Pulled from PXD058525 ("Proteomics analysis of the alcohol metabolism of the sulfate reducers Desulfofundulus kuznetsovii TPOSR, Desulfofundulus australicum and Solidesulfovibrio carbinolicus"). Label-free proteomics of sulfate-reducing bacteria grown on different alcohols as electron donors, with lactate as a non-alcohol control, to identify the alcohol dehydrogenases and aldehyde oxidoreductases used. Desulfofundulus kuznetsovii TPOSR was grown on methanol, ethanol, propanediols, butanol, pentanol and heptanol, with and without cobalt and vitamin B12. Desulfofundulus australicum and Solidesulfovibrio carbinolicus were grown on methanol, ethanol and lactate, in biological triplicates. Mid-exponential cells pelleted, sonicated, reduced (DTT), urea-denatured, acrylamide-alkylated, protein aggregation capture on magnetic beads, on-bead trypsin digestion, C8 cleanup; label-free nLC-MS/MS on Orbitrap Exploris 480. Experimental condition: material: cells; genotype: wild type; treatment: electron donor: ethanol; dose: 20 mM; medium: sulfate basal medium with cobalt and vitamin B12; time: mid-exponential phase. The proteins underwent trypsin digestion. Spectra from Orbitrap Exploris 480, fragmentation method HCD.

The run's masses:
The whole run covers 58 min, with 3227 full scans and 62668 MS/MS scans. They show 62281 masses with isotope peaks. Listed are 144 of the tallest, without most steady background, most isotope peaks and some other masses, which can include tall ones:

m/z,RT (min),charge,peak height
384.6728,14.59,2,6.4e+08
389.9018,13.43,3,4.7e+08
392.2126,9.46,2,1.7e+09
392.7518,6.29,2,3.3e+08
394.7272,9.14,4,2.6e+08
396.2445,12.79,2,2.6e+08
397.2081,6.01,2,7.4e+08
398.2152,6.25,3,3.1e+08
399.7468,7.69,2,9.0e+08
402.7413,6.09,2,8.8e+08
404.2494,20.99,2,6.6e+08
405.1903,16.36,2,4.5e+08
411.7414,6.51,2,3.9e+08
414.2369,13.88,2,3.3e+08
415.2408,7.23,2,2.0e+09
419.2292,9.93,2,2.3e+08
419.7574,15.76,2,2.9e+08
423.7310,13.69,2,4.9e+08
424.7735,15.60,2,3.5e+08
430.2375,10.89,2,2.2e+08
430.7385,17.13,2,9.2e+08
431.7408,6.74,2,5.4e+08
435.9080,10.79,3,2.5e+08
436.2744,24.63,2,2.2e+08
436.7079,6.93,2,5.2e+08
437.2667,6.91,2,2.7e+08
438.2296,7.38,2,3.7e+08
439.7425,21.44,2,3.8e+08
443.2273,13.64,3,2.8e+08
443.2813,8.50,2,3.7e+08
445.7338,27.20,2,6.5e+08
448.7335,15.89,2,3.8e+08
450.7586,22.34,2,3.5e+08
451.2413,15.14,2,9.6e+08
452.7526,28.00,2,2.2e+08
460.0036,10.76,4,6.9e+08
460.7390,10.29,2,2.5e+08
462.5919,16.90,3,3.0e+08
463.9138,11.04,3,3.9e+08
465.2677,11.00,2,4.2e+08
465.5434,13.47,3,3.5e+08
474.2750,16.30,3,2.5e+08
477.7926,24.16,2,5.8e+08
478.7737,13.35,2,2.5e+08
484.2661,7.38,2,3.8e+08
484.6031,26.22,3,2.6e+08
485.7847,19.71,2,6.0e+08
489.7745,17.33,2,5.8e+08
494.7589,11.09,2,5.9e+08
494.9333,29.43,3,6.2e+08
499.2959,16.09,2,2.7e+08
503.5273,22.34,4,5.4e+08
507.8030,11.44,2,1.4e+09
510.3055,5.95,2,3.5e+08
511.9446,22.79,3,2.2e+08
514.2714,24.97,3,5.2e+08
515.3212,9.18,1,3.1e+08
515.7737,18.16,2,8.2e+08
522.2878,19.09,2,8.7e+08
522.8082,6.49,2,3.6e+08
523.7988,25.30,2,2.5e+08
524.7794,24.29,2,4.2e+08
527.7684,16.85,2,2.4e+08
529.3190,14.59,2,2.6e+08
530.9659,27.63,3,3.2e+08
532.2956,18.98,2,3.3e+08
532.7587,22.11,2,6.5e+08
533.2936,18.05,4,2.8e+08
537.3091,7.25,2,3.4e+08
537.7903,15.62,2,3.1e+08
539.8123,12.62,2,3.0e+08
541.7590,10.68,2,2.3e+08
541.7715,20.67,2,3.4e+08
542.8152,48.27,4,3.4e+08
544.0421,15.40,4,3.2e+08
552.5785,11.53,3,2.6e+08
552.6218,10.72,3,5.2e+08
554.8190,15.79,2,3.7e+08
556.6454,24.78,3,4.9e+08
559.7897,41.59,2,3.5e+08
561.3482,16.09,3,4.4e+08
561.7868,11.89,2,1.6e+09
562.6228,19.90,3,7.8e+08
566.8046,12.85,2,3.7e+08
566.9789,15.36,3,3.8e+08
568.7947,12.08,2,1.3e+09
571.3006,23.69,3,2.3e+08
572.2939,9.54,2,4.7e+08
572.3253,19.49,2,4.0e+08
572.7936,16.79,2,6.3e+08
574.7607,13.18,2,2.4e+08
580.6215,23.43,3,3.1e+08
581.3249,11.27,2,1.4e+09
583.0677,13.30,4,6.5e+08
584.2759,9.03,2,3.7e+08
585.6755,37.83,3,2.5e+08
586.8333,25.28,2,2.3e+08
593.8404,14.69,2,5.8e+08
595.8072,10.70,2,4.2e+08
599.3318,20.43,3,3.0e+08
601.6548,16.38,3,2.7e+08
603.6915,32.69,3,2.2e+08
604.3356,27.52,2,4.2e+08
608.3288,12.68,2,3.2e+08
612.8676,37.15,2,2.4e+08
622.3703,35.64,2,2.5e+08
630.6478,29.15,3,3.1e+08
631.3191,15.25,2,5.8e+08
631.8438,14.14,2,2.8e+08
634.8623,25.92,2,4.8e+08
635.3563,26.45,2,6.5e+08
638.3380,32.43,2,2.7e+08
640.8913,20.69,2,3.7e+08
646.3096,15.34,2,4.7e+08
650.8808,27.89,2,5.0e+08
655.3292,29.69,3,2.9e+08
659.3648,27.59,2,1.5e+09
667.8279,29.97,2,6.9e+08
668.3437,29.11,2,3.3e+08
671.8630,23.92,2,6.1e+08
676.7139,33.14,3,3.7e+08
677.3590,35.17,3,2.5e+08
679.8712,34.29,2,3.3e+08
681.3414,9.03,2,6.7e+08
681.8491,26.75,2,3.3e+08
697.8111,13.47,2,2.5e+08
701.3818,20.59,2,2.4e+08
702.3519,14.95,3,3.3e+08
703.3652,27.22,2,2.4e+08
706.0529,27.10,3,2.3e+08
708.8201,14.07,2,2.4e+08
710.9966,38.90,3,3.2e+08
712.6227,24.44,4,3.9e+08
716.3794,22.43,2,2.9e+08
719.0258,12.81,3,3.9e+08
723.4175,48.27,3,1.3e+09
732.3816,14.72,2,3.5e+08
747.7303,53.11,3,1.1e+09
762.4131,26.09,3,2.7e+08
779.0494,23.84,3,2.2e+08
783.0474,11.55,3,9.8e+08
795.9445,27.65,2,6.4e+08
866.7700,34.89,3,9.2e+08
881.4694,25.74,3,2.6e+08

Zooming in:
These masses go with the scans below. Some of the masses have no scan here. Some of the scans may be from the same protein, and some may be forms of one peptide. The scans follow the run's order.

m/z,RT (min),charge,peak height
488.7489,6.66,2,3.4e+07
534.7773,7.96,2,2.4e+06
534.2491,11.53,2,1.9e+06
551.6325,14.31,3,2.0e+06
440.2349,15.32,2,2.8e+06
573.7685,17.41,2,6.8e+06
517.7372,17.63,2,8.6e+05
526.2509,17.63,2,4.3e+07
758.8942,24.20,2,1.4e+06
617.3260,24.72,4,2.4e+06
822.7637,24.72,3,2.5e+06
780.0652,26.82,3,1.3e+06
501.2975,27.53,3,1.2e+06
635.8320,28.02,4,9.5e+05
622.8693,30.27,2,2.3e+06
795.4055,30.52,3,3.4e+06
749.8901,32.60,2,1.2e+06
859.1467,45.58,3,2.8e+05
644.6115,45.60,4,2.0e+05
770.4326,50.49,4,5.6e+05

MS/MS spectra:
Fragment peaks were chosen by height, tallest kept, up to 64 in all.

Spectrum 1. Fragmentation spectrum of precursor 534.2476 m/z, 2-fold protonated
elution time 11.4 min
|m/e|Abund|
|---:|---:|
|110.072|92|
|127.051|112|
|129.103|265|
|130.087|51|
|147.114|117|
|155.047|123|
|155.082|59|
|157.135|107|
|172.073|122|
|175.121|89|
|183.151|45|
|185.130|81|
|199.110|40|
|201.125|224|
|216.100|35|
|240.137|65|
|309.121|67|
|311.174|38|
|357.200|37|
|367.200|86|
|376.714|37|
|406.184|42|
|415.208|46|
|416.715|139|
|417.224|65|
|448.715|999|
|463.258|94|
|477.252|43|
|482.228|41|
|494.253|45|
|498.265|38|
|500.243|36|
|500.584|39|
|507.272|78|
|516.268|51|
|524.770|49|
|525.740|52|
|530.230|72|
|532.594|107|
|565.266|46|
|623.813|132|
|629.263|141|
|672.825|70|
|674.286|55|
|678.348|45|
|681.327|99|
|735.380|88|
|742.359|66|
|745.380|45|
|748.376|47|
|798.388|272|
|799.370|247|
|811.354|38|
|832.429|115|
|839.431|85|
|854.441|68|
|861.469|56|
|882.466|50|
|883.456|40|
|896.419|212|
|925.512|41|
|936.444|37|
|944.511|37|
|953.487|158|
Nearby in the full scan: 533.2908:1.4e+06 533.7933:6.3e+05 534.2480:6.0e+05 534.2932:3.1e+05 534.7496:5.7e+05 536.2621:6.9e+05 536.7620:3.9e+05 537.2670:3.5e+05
Putative IDs: {"GNPGIM(+15.99)DGYK": "99%"}
From: Carboxymuconolactone decarboxylase family protein (C3Y92_16975, A0A4P6HQ56, Solidesulfovibrio carbinolicus)
Peak annotations: 129.103: y1-H2O, 130.087: y1-NH3, 147.114: y1, 155.047: b2-NH3, 172.073: b2, 309.121: b4-NH3, 367.200: y3, 416.715: y8-CH4SO 2+, 448.715: y8 2+, 482.228: y4, 525.740: precursor-NH3 2+, 530.230: int. PGIM(+15.99)D, 565.266: y5-CH4SO, 629.263: y5, 678.348: y6-CH4SO, 799.370: y7, 832.429: y8-CH4SO, 896.419: y8

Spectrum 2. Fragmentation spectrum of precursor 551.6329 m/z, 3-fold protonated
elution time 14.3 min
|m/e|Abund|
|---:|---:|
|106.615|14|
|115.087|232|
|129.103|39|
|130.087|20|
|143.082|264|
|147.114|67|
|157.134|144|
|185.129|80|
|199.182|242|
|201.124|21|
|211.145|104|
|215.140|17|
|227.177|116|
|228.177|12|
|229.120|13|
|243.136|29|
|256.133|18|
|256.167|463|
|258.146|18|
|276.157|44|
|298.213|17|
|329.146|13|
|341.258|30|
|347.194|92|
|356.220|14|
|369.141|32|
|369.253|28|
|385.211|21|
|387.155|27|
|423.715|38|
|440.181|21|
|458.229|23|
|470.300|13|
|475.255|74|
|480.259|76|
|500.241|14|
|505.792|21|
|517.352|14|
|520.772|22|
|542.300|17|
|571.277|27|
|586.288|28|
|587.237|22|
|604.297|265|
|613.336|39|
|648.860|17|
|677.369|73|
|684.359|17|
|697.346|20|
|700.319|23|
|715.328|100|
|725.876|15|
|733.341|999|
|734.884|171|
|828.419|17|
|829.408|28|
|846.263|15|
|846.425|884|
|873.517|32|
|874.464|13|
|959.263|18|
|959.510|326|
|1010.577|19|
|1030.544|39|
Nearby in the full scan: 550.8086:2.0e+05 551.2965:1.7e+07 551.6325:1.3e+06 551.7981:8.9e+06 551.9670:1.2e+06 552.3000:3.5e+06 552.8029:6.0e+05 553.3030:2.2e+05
Putative IDs: {"ALDGAGSAHGALDLKTR": "90%"}
From: Carboxymuconolactone decarboxylase family protein (C3Y92_16975, A0A4P6HQ56, Solidesulfovibrio carbinolicus)
Peak annotations: 157.134: a2, 185.129: b2, 505.792: y9 2+, 517.352: y4, 613.336: y12 2+, 648.860: y13 2+, 677.369: y14 2+, 725.876: y15-H2O 2+, 734.884: y15 2+, 873.517: y8, 1010.577: y9
Probable second peptide in the scan: AALLEEQAEK, charge 2, m/z 551.30; its peaks: 143.082: b2, 147.114: y1, 256.167: b3, 276.157: y2, 347.194: y3, 369.253: b4, 475.255: y4, 604.297: y5, 733.341: y6, 846.425: y7, 959.510: y8, 1030.544: y9

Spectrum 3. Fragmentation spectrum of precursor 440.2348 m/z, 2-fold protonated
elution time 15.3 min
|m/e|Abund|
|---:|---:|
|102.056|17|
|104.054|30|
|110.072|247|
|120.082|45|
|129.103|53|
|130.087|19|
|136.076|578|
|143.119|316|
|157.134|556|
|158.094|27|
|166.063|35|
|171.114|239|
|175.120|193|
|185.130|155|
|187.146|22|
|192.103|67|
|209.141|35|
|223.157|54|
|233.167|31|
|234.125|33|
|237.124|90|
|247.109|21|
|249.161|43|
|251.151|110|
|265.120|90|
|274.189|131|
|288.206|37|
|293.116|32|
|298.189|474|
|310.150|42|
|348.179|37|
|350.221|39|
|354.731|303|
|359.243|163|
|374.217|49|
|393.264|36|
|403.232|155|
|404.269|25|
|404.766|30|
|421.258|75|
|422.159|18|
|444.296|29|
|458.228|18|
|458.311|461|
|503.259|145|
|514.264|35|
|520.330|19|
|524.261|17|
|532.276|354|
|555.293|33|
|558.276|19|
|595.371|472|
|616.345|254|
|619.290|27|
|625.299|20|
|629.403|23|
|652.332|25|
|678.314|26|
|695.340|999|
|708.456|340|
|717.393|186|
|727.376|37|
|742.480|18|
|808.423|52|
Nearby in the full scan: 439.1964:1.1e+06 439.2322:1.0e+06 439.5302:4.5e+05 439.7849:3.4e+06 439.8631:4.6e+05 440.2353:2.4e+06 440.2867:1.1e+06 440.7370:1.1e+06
Putative IDs: {"ALYEEVR": "99%"}
From: Aminopeptidase (C3Y92_09925, A0A4P6HLP9, Solidesulfovibrio carbinolicus)
Peak annotations: 102.056: imm E, 136.076: imm Y, 157.134: a2, 158.094: y1-NH3, 175.120: y1, 185.130: b2, 274.189: y2, 403.232: y3, 422.159: int. YEE, 514.264: y4-H2O, 532.276: y4, 678.314: y5-NH3, 695.340: y5, 808.423: y6

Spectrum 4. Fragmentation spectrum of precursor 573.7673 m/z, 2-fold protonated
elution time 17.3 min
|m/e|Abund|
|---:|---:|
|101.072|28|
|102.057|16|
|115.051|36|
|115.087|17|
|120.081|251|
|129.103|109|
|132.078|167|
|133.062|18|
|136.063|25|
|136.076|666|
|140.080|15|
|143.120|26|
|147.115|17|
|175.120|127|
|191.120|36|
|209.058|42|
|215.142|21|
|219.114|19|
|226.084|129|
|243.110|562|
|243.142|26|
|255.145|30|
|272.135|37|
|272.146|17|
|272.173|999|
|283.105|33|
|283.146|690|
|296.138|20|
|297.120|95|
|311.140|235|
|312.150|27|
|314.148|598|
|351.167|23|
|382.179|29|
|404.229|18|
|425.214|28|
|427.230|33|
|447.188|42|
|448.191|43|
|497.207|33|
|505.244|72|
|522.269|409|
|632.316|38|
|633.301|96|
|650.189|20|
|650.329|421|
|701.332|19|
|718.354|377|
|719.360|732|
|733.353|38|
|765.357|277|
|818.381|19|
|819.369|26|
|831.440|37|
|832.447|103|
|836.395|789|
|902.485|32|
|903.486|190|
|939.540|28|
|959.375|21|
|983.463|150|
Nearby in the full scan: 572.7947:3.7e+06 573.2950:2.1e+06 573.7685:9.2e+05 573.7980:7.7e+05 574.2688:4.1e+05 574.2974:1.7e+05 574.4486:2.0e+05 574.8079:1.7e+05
Putative IDs: {"YFADQPSYR": "99%"}
From: Aminopeptidase (C3Y92_09925, A0A4P6HLP9, Solidesulfovibrio carbinolicus)
Peak annotations: 101.072: imm Q, 120.081: imm F, 136.076: imm Y, 175.120: y1, 191.120: int. FA-CO, 219.114: int. FA, 283.146: a2, 311.140: b2, 382.179: b3, 425.214: y3, 497.207: b4, 505.244: y4-NH3, 522.269: y4, 632.316: y5-H2O, 633.301: y5-NH3, 650.329: y5, 765.357: y6, 818.381: y7-H2O, 819.369: y7-NH3, 836.395: y7, 983.463: y8
Probable second peptide in the scan: NQAIPAYDPR, charge 2, m/z 572.79; its peaks: 243.110: b2, 272.173: y2, 314.148: b3, 427.230: b4, 718.354: y6, 831.440: y7

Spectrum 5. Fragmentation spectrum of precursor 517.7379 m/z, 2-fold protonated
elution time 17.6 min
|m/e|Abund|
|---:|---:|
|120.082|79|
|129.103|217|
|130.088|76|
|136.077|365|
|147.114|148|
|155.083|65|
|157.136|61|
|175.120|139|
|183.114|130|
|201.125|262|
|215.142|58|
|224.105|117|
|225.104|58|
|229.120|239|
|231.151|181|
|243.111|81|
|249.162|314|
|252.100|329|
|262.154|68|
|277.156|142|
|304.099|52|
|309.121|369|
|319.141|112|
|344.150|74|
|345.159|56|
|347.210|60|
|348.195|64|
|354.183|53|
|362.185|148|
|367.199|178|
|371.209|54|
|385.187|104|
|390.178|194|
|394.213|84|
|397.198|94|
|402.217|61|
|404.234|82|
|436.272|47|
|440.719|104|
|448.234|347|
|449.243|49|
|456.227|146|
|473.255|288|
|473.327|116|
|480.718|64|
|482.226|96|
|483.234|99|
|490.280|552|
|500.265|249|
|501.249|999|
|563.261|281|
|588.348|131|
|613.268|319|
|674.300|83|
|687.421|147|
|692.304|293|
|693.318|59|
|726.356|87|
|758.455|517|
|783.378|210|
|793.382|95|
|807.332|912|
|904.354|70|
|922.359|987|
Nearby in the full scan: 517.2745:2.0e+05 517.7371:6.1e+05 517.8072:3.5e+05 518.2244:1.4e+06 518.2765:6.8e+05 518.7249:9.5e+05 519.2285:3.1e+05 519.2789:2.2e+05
Against scan 1, this peptide measures about 33.02 Da lighter. Shared peaks include scan 1's y1, y3 and y4.
Putative IDs: {"GN(-17.03)PGIMDGYK": "75%", "anything else": "25%"}
From: Carboxymuconolactone decarboxylase family protein (C3Y92_16975, A0A4P6HQ56, Solidesulfovibrio carbinolicus), if the peptide is right
Peak annotations: 129.103: y1-H2O, 130.088: y1-NH3, 136.077: imm Y, 147.114: y1, 224.105: a3, 252.100: b3, 309.121: b4, 367.199: y3, 440.719: y8 2+, 480.718: y9-NH3 2+, 482.226: y4, 613.268: y5, 726.356: y6, 783.378: y7

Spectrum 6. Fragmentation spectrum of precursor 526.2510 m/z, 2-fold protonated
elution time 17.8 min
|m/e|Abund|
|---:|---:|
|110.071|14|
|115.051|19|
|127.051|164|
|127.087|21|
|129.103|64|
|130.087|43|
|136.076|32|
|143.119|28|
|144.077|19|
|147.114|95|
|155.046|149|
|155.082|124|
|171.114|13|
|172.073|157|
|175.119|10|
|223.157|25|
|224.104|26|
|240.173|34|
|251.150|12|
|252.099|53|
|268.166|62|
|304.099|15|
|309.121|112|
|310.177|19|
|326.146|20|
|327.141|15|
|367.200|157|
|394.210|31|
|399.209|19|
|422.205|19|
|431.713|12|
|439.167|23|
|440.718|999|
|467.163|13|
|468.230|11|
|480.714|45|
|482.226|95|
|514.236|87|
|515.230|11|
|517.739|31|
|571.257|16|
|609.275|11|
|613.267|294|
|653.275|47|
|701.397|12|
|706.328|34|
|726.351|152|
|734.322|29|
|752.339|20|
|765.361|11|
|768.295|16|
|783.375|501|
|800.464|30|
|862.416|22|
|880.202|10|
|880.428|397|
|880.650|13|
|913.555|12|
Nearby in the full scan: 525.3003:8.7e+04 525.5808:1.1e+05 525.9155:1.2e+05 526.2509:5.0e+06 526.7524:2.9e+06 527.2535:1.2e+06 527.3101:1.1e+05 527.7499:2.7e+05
Compared with scan 1, this peptide measures about 15.99 Da lighter. Shared peaks include scan 1's b2, y1, y3 and y4. Shifted by that mass, divided by the ion's charge: that scan's y5 to 613.267, y7 to 783.375, y8 to 880.428, y8 2+ to 440.718.
Putative IDs: {"GNPGIMDGYK": "99%"}
From: Carboxymuconolactone decarboxylase family protein (C3Y92_16975, A0A4P6HQ56, Solidesulfovibrio carbinolicus)
Peak annotations: 127.087: int. PG-CO, 129.103: y1-H2O, 130.087: y1-NH3, 136.076: imm Y, 143.119: int. GI-CO, 144.077: a2, 147.114: y1, 155.046: b2-NH3, 155.082: int. PG, 171.114: int. GI, 172.073: b2, 252.099: b3-NH3, 268.166: int. PGI, 304.099: int. MDG, 309.121: b4-NH3, 310.177: y2, 326.146: b4, 367.200: y3, 399.209: int. PGIM, 422.205: b5-NH3, 431.713: y8-H2O 2+, 440.718: y8 2+, 467.163: int. MDGY, 482.226: y4, 514.236: int. PGIMD, 517.739: precursor-NH3 2+, 571.257: int. PGIMDG, 613.267: y5, 726.351: y6, 765.361: y7-H2O, 783.375: y7, 862.416: y8-H2O, 880.428: y8

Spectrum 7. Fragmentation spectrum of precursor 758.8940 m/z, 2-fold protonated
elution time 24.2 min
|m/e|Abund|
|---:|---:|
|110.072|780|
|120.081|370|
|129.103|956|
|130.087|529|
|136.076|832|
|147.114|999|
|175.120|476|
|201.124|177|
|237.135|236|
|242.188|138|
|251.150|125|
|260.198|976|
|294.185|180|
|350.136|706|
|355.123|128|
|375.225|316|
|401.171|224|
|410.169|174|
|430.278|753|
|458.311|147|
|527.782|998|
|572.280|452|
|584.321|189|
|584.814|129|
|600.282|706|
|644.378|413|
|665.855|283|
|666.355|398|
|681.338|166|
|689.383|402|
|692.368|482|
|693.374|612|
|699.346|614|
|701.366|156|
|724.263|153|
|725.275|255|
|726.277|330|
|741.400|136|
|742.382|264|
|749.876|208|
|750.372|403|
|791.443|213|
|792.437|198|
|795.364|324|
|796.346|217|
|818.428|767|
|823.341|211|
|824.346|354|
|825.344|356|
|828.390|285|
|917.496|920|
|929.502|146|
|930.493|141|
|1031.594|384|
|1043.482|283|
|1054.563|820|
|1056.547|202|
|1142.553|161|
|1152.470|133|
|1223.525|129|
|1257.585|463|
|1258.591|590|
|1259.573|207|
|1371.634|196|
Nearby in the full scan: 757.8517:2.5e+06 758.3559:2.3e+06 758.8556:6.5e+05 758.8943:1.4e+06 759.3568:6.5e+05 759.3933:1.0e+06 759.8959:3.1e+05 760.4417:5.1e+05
Putative IDs: {"ADYLHVESAGVDLK": "99%"}
From: Aminopeptidase (C3Y92_09925, A0A4P6HLP9, Solidesulfovibrio carbinolicus)
Peak annotations: 110.072: imm H, 129.103: y1-H2O, 130.087: y1-NH3, 136.076: imm Y, 147.114: y1, 237.135: int. HV, 242.188: y2-H2O, 251.150: int. LH, 260.198: y2, 350.136: b3, 375.225: y3, 527.782: y10 2+, 584.321: y11 2+, 600.282: b5, 665.855: y12 2+, 666.355: y12 2+ isotope, 681.338: b6-H2O, 689.383: y7, 699.346: b6, 749.876: precursor-H2O 2+, 750.372: precursor-NH3 2+, 818.428: y8, 828.390: b7, 917.496: y9, 1043.482: b10, 1054.563: y10, 1142.553: b11, 1257.585: b12, 1258.591: b12 isotope

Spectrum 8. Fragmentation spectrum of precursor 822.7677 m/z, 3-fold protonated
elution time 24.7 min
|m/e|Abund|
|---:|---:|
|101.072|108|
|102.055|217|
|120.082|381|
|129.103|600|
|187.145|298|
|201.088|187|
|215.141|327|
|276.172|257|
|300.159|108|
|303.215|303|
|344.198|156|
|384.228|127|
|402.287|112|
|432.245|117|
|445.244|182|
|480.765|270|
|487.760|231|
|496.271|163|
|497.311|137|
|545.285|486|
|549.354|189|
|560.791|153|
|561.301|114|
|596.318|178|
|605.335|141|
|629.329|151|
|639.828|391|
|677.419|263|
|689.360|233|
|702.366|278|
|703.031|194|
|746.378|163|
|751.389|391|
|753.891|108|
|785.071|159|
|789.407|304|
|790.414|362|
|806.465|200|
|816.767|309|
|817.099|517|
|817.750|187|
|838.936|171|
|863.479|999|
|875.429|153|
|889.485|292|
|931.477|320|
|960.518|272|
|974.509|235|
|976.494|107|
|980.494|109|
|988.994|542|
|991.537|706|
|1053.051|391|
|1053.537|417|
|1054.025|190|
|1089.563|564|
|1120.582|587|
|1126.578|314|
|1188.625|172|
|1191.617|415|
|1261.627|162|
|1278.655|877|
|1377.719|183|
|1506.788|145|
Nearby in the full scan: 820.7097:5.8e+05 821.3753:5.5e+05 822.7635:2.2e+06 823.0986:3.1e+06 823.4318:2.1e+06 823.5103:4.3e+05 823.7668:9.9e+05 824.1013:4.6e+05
Putative IDs: {"LTFKDGQVAEVSAEQGEQFVRK": "99%"}
From: Aminopeptidase (C3Y92_09925, A0A4P6HLP9, Solidesulfovibrio carbinolicus)
Peak annotations: 101.072: imm Q, 102.055: imm E, 120.082: imm F, 129.103: y1-H2O, 187.145: a2, 201.088: int. AE, 215.141: b2, 276.172: int. FK, 300.159: int. VAE, 303.215: y2, 344.198: b3-H2O, 402.287: y3, 432.245: y7 2+, 445.244: b8 2+, 480.765: b9 2+, 487.760: y8-NH3 2+, 496.271: y8 2+, 545.285: b10 2+, 549.354: y4, 560.791: y9 2+, 596.318: y10 2+, 605.335: b5, 629.329: b12-H2O 2+, 639.828: y11 2+, 677.419: y5, 689.360: y12 2+, 702.366: y19 3+, 751.389: y20 3+, 753.891: y13 2+, 785.071: y21 3+, 789.407: y14 2+, 790.414: b7, 806.465: y6, 816.767: precursor-H2O 3+, 817.099: precursor-NH3 3+, 838.936: y15 2+, 863.479: y7, 889.485: b8, 931.477: y17 2+, 960.518: b9, 974.509: y8-NH3, 980.494: y18-NH3 2+, 988.994: y18 2+, 991.537: y8, 1053.051: y19 2+, 1089.563: b10, 1120.582: y9, 1126.578: y20 2+, 1188.625: b11, 1191.617: y10, 1261.627: y11-NH3, 1278.655: y11, 1377.719: y12, 1506.788: y13

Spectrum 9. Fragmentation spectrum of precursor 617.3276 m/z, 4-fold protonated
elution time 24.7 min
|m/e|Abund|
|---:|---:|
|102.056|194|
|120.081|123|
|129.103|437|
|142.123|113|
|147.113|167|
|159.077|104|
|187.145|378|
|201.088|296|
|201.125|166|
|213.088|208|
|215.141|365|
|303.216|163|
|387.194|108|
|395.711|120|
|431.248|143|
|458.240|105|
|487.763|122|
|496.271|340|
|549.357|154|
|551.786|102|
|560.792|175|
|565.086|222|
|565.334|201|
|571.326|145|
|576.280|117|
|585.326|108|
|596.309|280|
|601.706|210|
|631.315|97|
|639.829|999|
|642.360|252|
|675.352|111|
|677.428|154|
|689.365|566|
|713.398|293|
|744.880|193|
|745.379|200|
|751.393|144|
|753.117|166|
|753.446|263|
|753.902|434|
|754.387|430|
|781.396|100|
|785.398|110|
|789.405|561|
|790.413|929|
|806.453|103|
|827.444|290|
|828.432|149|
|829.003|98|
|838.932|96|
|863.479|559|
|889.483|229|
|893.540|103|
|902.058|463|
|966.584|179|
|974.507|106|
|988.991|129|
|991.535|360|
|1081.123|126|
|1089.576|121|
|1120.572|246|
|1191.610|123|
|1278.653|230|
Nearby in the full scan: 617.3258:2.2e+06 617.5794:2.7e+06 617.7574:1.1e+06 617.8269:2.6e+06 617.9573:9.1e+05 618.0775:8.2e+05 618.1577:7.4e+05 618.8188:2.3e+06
Same neutral mass as scan 8, in a different charge state and at about the same time. Shared peaks include scan 8's y10 2+, y11, y11 2+, y12 2+, y14 2+, y15 2+, y18 2+ and y20 3+.
Putative IDs: {"LTFKDGQVAEVSAEQGEQFVRK": "99%"}
From: Aminopeptidase (C3Y92_09925, A0A4P6HLP9, Solidesulfovibrio carbinolicus)
Peak annotations: 102.056: imm E, 120.081: imm F, 129.103: y1-H2O, 147.113: y1, 159.077: int. SA, 187.145: a2, 201.088: int. AE, 215.141: b2, 303.216: y2, 387.194: b7-NH3 2+, 395.711: b7 2+, 487.763: y8-NH3 2+, 496.271: y8 2+, 549.357: y4, 551.786: y9-H2O 2+, 560.792: y9 2+, 596.309: y10 2+, 631.315: y11-NH3 2+, 639.829: y11 2+, 689.365: y12 2+, 744.880: y13-H2O 2+, 745.379: y13-NH3 2+, 751.393: y20 3+, 789.405: y14 2+, 790.413: b7, 806.453: y6, 838.932: y15 2+, 863.479: y7, 889.483: b8, 974.507: y8-NH3, 988.991: y18 2+, 991.535: y8, 1089.576: b10, 1120.572: y9, 1191.610: y10, 1278.653: y11

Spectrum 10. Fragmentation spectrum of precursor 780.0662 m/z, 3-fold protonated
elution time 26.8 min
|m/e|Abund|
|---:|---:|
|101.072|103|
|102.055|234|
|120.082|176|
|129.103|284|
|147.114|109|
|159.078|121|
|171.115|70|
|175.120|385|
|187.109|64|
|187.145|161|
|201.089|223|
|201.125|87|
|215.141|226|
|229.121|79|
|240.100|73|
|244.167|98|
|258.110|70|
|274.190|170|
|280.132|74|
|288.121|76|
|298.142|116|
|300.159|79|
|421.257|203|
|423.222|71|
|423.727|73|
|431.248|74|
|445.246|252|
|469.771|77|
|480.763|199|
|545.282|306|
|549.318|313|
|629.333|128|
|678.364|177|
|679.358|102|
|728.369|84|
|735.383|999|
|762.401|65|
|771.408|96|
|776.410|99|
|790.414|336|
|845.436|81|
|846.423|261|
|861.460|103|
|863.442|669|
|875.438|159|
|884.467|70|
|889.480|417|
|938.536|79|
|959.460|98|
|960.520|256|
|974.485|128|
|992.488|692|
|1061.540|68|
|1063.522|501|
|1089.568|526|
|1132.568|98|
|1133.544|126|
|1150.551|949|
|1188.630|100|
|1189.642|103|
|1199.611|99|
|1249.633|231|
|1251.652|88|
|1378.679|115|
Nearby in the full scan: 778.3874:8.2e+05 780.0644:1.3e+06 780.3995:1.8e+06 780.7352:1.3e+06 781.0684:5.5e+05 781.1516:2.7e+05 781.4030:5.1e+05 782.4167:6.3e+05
Compared with scan 8, the neutral mass is about 128.10 Da lighter. The peaks in common include that scan's b7, b8, b8 2+, b9, b9 2+, b10, b10 2+ and b11. Shifted by that mass: that scan's y3 to 274.190 (y2 here), y4 to 421.257 (y3 here), y5 to 549.318 (y4 here), y6 to 678.364 (y5 here), y7 to 735.383 (y6 here).
Putative IDs: {"LTFKDGQVAEVSAEQGEQFVR": "99%"}
From: Aminopeptidase (C3Y92_09925, A0A4P6HLP9, Solidesulfovibrio carbinolicus)
Peak annotations: 101.072: imm Q, 102.055: imm E, 120.082: imm F, 159.078: int. SA, 171.115: int. VA, 175.120: y1, 187.109: int. VS, 187.145: a2, 201.089: int. AE, 201.125: int. EV-CO, 215.141: b2, 229.121: int. EV, 240.100: int. EQ-H2O, 258.110: int. EQ, 274.190: y2, 288.121: int. SAE, 300.159: int. VAE, 421.257: y3, 423.222: y7-H2O 2+, 423.727: y7-H2O 2+ isotope, 445.246: b8 2+, 480.763: b9 2+, 545.282: b10 2+, 549.318: y4, 629.333: b12-H2O 2+, 678.364: y5, 735.383: y6, 790.414: b7, 845.436: y7-H2O, 846.423: y7-NH3, 863.442: y7, 889.480: b8, 959.460: b18 2+, 960.520: b9, 974.485: y8-H2O, 992.488: y8, 1063.522: y9, 1089.568: b10, 1133.544: y10-NH3, 1150.551: y10, 1188.630: b11, 1189.642: b11 isotope, 1249.633: y11, 1378.679: y12

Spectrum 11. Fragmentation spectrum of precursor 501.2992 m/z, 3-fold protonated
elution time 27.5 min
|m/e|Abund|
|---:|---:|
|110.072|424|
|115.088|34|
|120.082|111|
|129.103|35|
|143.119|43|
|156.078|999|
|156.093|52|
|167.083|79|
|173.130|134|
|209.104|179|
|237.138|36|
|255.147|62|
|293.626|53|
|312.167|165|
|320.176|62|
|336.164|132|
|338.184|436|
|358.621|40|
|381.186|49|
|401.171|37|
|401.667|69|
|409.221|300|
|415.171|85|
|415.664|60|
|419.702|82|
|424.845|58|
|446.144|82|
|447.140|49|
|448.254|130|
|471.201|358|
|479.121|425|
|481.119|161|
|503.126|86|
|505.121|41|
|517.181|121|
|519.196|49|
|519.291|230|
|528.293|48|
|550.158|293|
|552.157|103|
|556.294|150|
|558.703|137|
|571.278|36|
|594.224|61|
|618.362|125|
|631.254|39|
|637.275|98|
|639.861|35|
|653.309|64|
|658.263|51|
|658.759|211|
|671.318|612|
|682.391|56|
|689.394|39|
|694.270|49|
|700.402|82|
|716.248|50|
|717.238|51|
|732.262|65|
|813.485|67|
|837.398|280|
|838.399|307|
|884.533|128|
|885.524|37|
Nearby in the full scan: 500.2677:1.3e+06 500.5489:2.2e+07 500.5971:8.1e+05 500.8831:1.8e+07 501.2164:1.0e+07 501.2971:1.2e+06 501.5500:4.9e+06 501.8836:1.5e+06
Putative IDs: {"TRELISLAVAATTR": "90%"}
From: Carboxymuconolactone decarboxylase family protein (C3Y92_16975, A0A4P6HQ56, Solidesulfovibrio carbinolicus)
Peak annotations: 448.254: y4, 519.291: y5, 618.362: y6, 682.391: b6-H2O, 689.394: y7, 700.402: b6, 813.485: b7, 884.533: b8

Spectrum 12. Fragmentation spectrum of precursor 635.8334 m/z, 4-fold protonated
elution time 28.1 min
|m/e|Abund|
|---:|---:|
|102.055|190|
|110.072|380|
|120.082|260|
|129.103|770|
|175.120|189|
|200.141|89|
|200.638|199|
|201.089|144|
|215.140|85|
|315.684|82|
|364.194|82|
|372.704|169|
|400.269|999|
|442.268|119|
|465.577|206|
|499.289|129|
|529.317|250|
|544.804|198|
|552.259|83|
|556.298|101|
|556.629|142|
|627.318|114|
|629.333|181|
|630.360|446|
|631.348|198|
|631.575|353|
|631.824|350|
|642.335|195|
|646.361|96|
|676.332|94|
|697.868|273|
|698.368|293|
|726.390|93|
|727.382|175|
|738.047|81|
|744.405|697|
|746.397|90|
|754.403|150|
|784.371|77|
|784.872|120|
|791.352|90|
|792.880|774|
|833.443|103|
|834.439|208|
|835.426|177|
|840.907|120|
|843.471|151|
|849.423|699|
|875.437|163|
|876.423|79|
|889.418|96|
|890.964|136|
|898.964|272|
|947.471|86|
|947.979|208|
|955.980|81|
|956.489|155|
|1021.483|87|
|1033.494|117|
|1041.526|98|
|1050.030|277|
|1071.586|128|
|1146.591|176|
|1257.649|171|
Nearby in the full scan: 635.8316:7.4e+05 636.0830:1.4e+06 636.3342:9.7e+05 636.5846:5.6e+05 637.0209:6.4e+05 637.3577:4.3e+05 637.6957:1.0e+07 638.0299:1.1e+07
Putative IDs: {"KAELGFNDSALHWDLVNTEPKR": "99%"}
From: Aminopeptidase (C3Y92_09925, A0A4P6HLP9, Solidesulfovibrio carbinolicus)
Peak annotations: 102.055: imm E, 110.072: imm H, 120.082: imm F, 175.120: y1, 200.141: b2, 200.638: y3 2+, 201.089: int. AE, 315.684: y5 2+, 364.194: y6-NH3 2+, 372.704: y6 2+, 400.269: y3, 442.268: b4, 465.577: y11 3+, 499.289: b5, 529.317: y4, 552.259: int. LHWD, 629.333: y10 2+, 630.360: y5, 631.575: precursor-NH3 4+, 631.824: precursor-NH3 4+ isotope, 642.335: b12 2+, 646.361: b6, 697.868: y11 2+, 698.368: y11 2+ isotope, 726.390: y6-H2O, 727.382: y6-NH3, 738.047: y19 3+, 744.405: y6, 754.403: y12 2+, 784.371: b14-NH3 2+, 784.872: b14-NH3 2+ isotope, 792.880: b14 2+, 833.443: y14 2+, 840.907: b15-NH3 2+, 843.471: y7, 849.423: b15 2+, 875.437: b8, 890.964: y15 2+, 898.964: b16 2+, 947.471: b17-NH3 2+, 947.979: y16 2+, 955.980: b17 2+, 956.489: b17 2+ isotope, 1033.494: b10, 1041.526: y18-NH3 2+, 1050.030: y18 2+, 1071.586: y9, 1146.591: b11, 1257.649: y10

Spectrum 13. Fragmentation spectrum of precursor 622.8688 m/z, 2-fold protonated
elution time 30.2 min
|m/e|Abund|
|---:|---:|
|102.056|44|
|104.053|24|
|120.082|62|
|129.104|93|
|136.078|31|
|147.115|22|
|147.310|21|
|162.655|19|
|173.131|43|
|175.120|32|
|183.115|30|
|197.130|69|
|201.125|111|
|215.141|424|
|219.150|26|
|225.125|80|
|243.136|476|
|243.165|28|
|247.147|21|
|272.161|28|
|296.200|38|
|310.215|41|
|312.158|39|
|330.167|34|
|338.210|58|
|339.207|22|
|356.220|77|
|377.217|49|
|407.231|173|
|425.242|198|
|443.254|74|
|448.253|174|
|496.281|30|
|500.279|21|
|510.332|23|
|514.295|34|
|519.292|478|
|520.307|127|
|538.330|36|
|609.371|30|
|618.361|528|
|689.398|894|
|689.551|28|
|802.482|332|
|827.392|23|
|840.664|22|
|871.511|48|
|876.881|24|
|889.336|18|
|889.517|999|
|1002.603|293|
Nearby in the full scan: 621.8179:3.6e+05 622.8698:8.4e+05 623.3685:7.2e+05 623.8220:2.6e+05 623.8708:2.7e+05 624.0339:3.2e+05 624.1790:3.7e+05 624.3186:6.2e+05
Relative to scan 11, the neutral mass is about 257.15 Da lighter. Shared peaks include that scan's y4, y5, y6 and y7. Moved by the same mass: scan 11's b6 to 443.254 (b4 here).
Putative IDs: {"ELISLAVAATTR": "99%"}
From: Carboxymuconolactone decarboxylase family protein (C3Y92_16975, A0A4P6HQ56, Solidesulfovibrio carbinolicus)
Peak annotations: 102.056: a1, 173.131: int. IS-CO, 175.120: y1, 183.115: int. IS-H2O, 201.125: int. IS, 215.141: a2, 225.125: b2-H2O, 243.136: b2, 272.161: int. SLA, 338.210: b3-H2O, 356.220: b3, 377.217: y3, 425.242: b4-H2O, 443.254: b4, 448.253: y4, 519.292: y5, 538.330: b5-H2O, 618.361: y6, 689.398: y7, 802.482: y8, 871.511: y9-H2O, 889.517: y9, 1002.603: y10

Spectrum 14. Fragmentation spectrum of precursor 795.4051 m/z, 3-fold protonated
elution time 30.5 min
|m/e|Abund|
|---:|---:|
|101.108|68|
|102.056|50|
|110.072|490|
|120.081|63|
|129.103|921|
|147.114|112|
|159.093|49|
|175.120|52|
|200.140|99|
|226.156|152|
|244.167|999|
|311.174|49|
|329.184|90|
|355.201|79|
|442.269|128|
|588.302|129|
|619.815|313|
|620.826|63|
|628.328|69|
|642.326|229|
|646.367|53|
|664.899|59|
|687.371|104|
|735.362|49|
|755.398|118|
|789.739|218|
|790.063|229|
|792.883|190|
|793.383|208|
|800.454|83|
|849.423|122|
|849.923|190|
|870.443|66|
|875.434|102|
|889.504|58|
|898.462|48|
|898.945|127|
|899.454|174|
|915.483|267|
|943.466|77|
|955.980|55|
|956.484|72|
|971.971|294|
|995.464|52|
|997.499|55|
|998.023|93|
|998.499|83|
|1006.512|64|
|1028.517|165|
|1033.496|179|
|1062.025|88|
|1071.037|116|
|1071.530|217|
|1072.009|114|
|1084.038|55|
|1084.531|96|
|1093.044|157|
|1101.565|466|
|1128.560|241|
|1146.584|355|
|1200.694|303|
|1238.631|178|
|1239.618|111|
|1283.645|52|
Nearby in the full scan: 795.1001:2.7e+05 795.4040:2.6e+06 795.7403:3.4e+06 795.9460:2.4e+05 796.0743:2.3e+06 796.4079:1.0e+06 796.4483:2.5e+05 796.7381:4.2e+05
Against scan 12, this peptide measures about 156.11 Da lighter. Shared peaks include scan 12's b6, b8, b10, b11, b12 2+, b14 2+, b15 2+ and b17 2+. Moved by the same mass, divided by the ion's charge: scan 12's y6 to 588.302 (y5 here), y7 to 687.371 (y6 here), y9 to 915.483 (y8 here), y11 2+ to 619.815 (y10 2+ here), y14 2+ to 755.398 (y13 2+ here).
Putative IDs: {"KAELGFNDSALHWDLVNTEPK": "99%"}
From: Aminopeptidase (C3Y92_09925, A0A4P6HLP9, Solidesulfovibrio carbinolicus)
Peak annotations: 101.108: a1, 102.056: imm E, 110.072: imm H, 120.081: imm F, 129.103: y1-H2O, 147.114: y1, 159.093: imm W, 200.140: b2, 226.156: y2-H2O, 244.167: y2, 311.174: b3-H2O, 329.184: b3, 355.201: y3-H2O, 442.269: b4, 588.302: y5, 619.815: y10 2+, 642.326: b12 2+, 646.367: b6, 687.371: y6, 735.362: b13 2+, 755.398: y13 2+, 789.739: precursor-NH3 3+, 792.883: b14 2+, 793.383: b14 2+ isotope, 800.454: y7, 849.423: b15 2+, 849.923: b15 2+ isotope, 875.434: b8, 898.462: y8-NH3, 915.483: y8, 943.466: y16 2+, 955.980: b17 2+, 956.484: b17 2+ isotope, 971.971: y17 2+, 997.499: b18-H2O 2+, 1006.512: b18 2+, 1028.517: y18 2+, 1033.496: b10, 1062.025: b19-H2O 2+, 1071.037: b19 2+, 1071.530: b19 2+ isotope, 1084.038: y19-H2O 2+, 1084.531: y9-NH3, 1093.044: y19 2+, 1101.565: y9, 1128.560: y20 2+, 1146.584: b11, 1238.631: y10, 1283.645: b12

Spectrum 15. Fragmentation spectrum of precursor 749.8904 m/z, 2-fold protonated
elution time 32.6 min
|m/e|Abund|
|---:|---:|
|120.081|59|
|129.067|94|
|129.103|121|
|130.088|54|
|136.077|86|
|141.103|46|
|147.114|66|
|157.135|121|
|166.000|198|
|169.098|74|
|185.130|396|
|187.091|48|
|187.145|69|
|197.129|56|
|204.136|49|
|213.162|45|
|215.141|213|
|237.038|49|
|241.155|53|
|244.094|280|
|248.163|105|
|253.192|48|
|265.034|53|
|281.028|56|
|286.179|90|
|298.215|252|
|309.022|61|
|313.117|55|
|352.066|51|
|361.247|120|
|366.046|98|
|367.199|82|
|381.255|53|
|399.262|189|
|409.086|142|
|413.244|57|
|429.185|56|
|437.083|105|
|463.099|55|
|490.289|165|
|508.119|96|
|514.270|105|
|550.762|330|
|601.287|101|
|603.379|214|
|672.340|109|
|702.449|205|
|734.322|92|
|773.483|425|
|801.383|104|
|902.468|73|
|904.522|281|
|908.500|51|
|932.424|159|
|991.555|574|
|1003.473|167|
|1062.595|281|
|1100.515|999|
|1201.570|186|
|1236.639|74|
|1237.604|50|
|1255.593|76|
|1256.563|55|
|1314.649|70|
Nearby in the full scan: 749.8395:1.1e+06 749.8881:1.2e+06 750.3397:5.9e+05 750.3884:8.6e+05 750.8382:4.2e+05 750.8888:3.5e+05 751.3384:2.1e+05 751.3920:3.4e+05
Putative IDs: {"LALTPAMESAFYGK": "99%"}
From: Aminopeptidase (C3Y92_09925, A0A4P6HLP9, Solidesulfovibrio carbinolicus)
Peak annotations: 120.081: imm F, 129.103: y1-H2O, 130.088: y1-NH3, 136.077: imm Y, 141.103: int. PA-CO, 147.114: y1, 157.135: a2, 169.098: int. PA, 185.130: b2, 187.145: int. LT-CO, 197.129: int. LT-H2O, 204.136: y2, 215.141: int. LT, 286.179: int. ALT, 298.215: b3, 367.199: y3, 381.255: b4-H2O, 399.262: b4, 429.185: int. PAME, 514.270: y4, 550.762: y10 2+, 601.287: y11 2+, 672.340: y6, 801.383: y7, 932.424: y8, 1100.515: y10, 1201.570: y11, 1314.649: y12

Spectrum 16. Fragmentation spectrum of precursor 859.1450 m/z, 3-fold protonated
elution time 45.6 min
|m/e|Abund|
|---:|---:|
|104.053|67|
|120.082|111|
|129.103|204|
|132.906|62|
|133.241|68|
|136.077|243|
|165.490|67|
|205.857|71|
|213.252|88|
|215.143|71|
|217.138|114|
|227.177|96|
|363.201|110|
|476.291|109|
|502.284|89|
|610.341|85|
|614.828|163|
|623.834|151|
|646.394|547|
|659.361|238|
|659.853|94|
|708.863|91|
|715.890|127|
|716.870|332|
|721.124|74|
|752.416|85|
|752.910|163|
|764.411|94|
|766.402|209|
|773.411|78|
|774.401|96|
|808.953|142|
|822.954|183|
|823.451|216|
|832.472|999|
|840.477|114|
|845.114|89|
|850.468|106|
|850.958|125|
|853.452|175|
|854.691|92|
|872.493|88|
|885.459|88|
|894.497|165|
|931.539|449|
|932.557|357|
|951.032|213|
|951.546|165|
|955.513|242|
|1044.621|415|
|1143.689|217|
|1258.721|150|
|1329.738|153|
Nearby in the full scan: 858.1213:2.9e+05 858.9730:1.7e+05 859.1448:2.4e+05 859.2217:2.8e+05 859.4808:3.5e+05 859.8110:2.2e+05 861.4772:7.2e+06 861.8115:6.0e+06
Putative IDs: {"MLTRPQLDKYADVLVWGLLTSR": "99%"}
From: Aminopeptidase (C3Y92_09925, A0A4P6HLP9, Solidesulfovibrio carbinolicus)
Peak annotations: 104.053: imm M, 136.077: imm Y, 217.138: a2, 227.177: int. LL, 363.201: y3, 476.291: y4, 502.284: b4, 614.828: b10-H2O 2+, 623.834: b10 2+, 646.394: y6, 659.361: b11 2+, 716.870: b12 2+, 766.402: b13 2+, 822.954: b14 2+, 823.451: b7-NH3, 832.472: y7, 840.477: b7, 853.452: precursor-NH3 3+, 872.493: b15 2+, 931.539: y8, 955.513: b8, 1044.621: y9, 1143.689: y10, 1258.721: y11, 1329.738: y12

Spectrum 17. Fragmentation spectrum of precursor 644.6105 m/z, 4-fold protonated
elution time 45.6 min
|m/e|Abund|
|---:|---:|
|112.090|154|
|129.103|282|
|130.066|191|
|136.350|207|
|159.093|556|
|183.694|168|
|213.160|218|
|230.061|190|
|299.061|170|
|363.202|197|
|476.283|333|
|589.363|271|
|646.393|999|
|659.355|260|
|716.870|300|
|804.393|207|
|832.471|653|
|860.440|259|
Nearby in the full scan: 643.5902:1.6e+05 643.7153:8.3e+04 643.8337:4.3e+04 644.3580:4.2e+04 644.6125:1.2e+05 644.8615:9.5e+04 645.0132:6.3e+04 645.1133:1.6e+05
The same neutral mass as scan 16, at another charge and at about the same time. The peaks in common include that scan's b11 2+, b12 2+, y3, y4, y6 and y7.
Putative IDs: {"MLTRPQLDKYADVLVWGLLTSR": "90%"}
From: Aminopeptidase (C3Y92_09925, A0A4P6HLP9, Solidesulfovibrio carbinolicus)
Peak annotations: 159.093: imm W, 213.160: int. VL, 363.202: y3, 476.283: y4, 589.363: y5, 646.393: y6, 659.355: b11 2+, 716.870: b12 2+, 832.471: y7

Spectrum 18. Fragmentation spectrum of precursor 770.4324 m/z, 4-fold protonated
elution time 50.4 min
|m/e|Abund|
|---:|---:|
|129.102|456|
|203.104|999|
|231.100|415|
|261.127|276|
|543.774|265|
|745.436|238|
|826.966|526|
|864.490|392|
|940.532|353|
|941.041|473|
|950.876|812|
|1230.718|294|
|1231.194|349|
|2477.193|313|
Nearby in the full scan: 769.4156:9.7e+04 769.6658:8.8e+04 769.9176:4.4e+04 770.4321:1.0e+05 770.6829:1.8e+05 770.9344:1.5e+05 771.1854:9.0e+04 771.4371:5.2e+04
Putative IDs: {"TEPYKPGDVVLVQYELAALKLAEAVYAK": "60%", "anything else": "40%"}
From: Aminopeptidase (C3Y92_09925, A0A4P6HLP9, Solidesulfovibrio carbinolicus), if the peptide is right
Peak annotations: 129.102: y1-H2O, 203.104: a2, 231.100: b2, 543.774: b10 2+, 745.436: y14 2+, 826.966: y15 2+, 864.490: y8, 940.532: y17 2+, 941.041: y17 2+ isotope, 1230.718: y12-NH3

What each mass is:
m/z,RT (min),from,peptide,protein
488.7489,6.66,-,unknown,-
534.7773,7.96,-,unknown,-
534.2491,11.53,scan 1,GNPGIM(+15.99)DGYK,Carboxymuconolactone decarboxylase family protein (A0A4P6HQ56)
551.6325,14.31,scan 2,ALDGAGSAHGALDLKTR,Carboxymuconolactone decarboxylase family protein (A0A4P6HQ56)
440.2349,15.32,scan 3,ALYEEVR,Aminopeptidase (A0A4P6HLP9)
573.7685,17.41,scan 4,YFADQPSYR,Aminopeptidase (A0A4P6HLP9)
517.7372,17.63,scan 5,GN(-17.03)PGIMDGYK (uncertain),"Carboxymuconolactone decarboxylase family protein (A0A4P6HQ56), if the peptide is right"
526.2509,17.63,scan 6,GNPGIMDGYK,Carboxymuconolactone decarboxylase family protein (A0A4P6HQ56)
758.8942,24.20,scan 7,ADYLHVESAGVDLK,Aminopeptidase (A0A4P6HLP9)
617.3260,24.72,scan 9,LTFKDGQVAEVSAEQGEQFVRK,Aminopeptidase (A0A4P6HLP9)
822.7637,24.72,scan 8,LTFKDGQVAEVSAEQGEQFVRK,Aminopeptidase (A0A4P6HLP9)
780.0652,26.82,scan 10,LTFKDGQVAEVSAEQGEQFVR,Aminopeptidase (A0A4P6HLP9)
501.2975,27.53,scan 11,TRELISLAVAATTR,Carboxymuconolactone decarboxylase family protein (A0A4P6HQ56)
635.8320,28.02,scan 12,KAELGFNDSALHWDLVNTEPKR,Aminopeptidase (A0A4P6HLP9)
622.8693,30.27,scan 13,ELISLAVAATTR,Carboxymuconolactone decarboxylase family protein (A0A4P6HQ56)
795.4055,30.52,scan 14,KAELGFNDSALHWDLVNTEPK,Aminopeptidase (A0A4P6HLP9)
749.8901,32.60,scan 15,LALTPAMESAFYGK,Aminopeptidase (A0A4P6HLP9)
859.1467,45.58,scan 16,MLTRPQLDKYADVLVWGLLTSR,Aminopeptidase (A0A4P6HLP9)
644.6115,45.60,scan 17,MLTRPQLDKYADVLVWGLLTSR,Aminopeptidase (A0A4P6HLP9)
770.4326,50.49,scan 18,TEPYKPGDVVLVQYELAALKLAEAVYAK (uncertain),"Aminopeptidase (A0A4P6HLP9), if the peptide is right"

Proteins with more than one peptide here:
- Scans 1, 2, 6, 11 and 13: 4 peptides of Carboxymuconolactone decarboxylase family protein (C3Y92_16975, A0A4P6HQ56, Solidesulfovibrio carbinolicus). These scans cover residues 22-60 of its 114 residues. Scan 5 may belong here too.
- Scans 3, 4, 7, 8, 9, 10, 12, 14, 15, 16 and 17: 9 peptides of Aminopeptidase (C3Y92_09925, A0A4P6HLP9, Solidesulfovibrio carbinolicus). These scans cover residues 1-22, 62-75, 185-191, 202-215, 250-258, 268-289 and 357-378 of its 399 residues. Scan 18 may belong here too.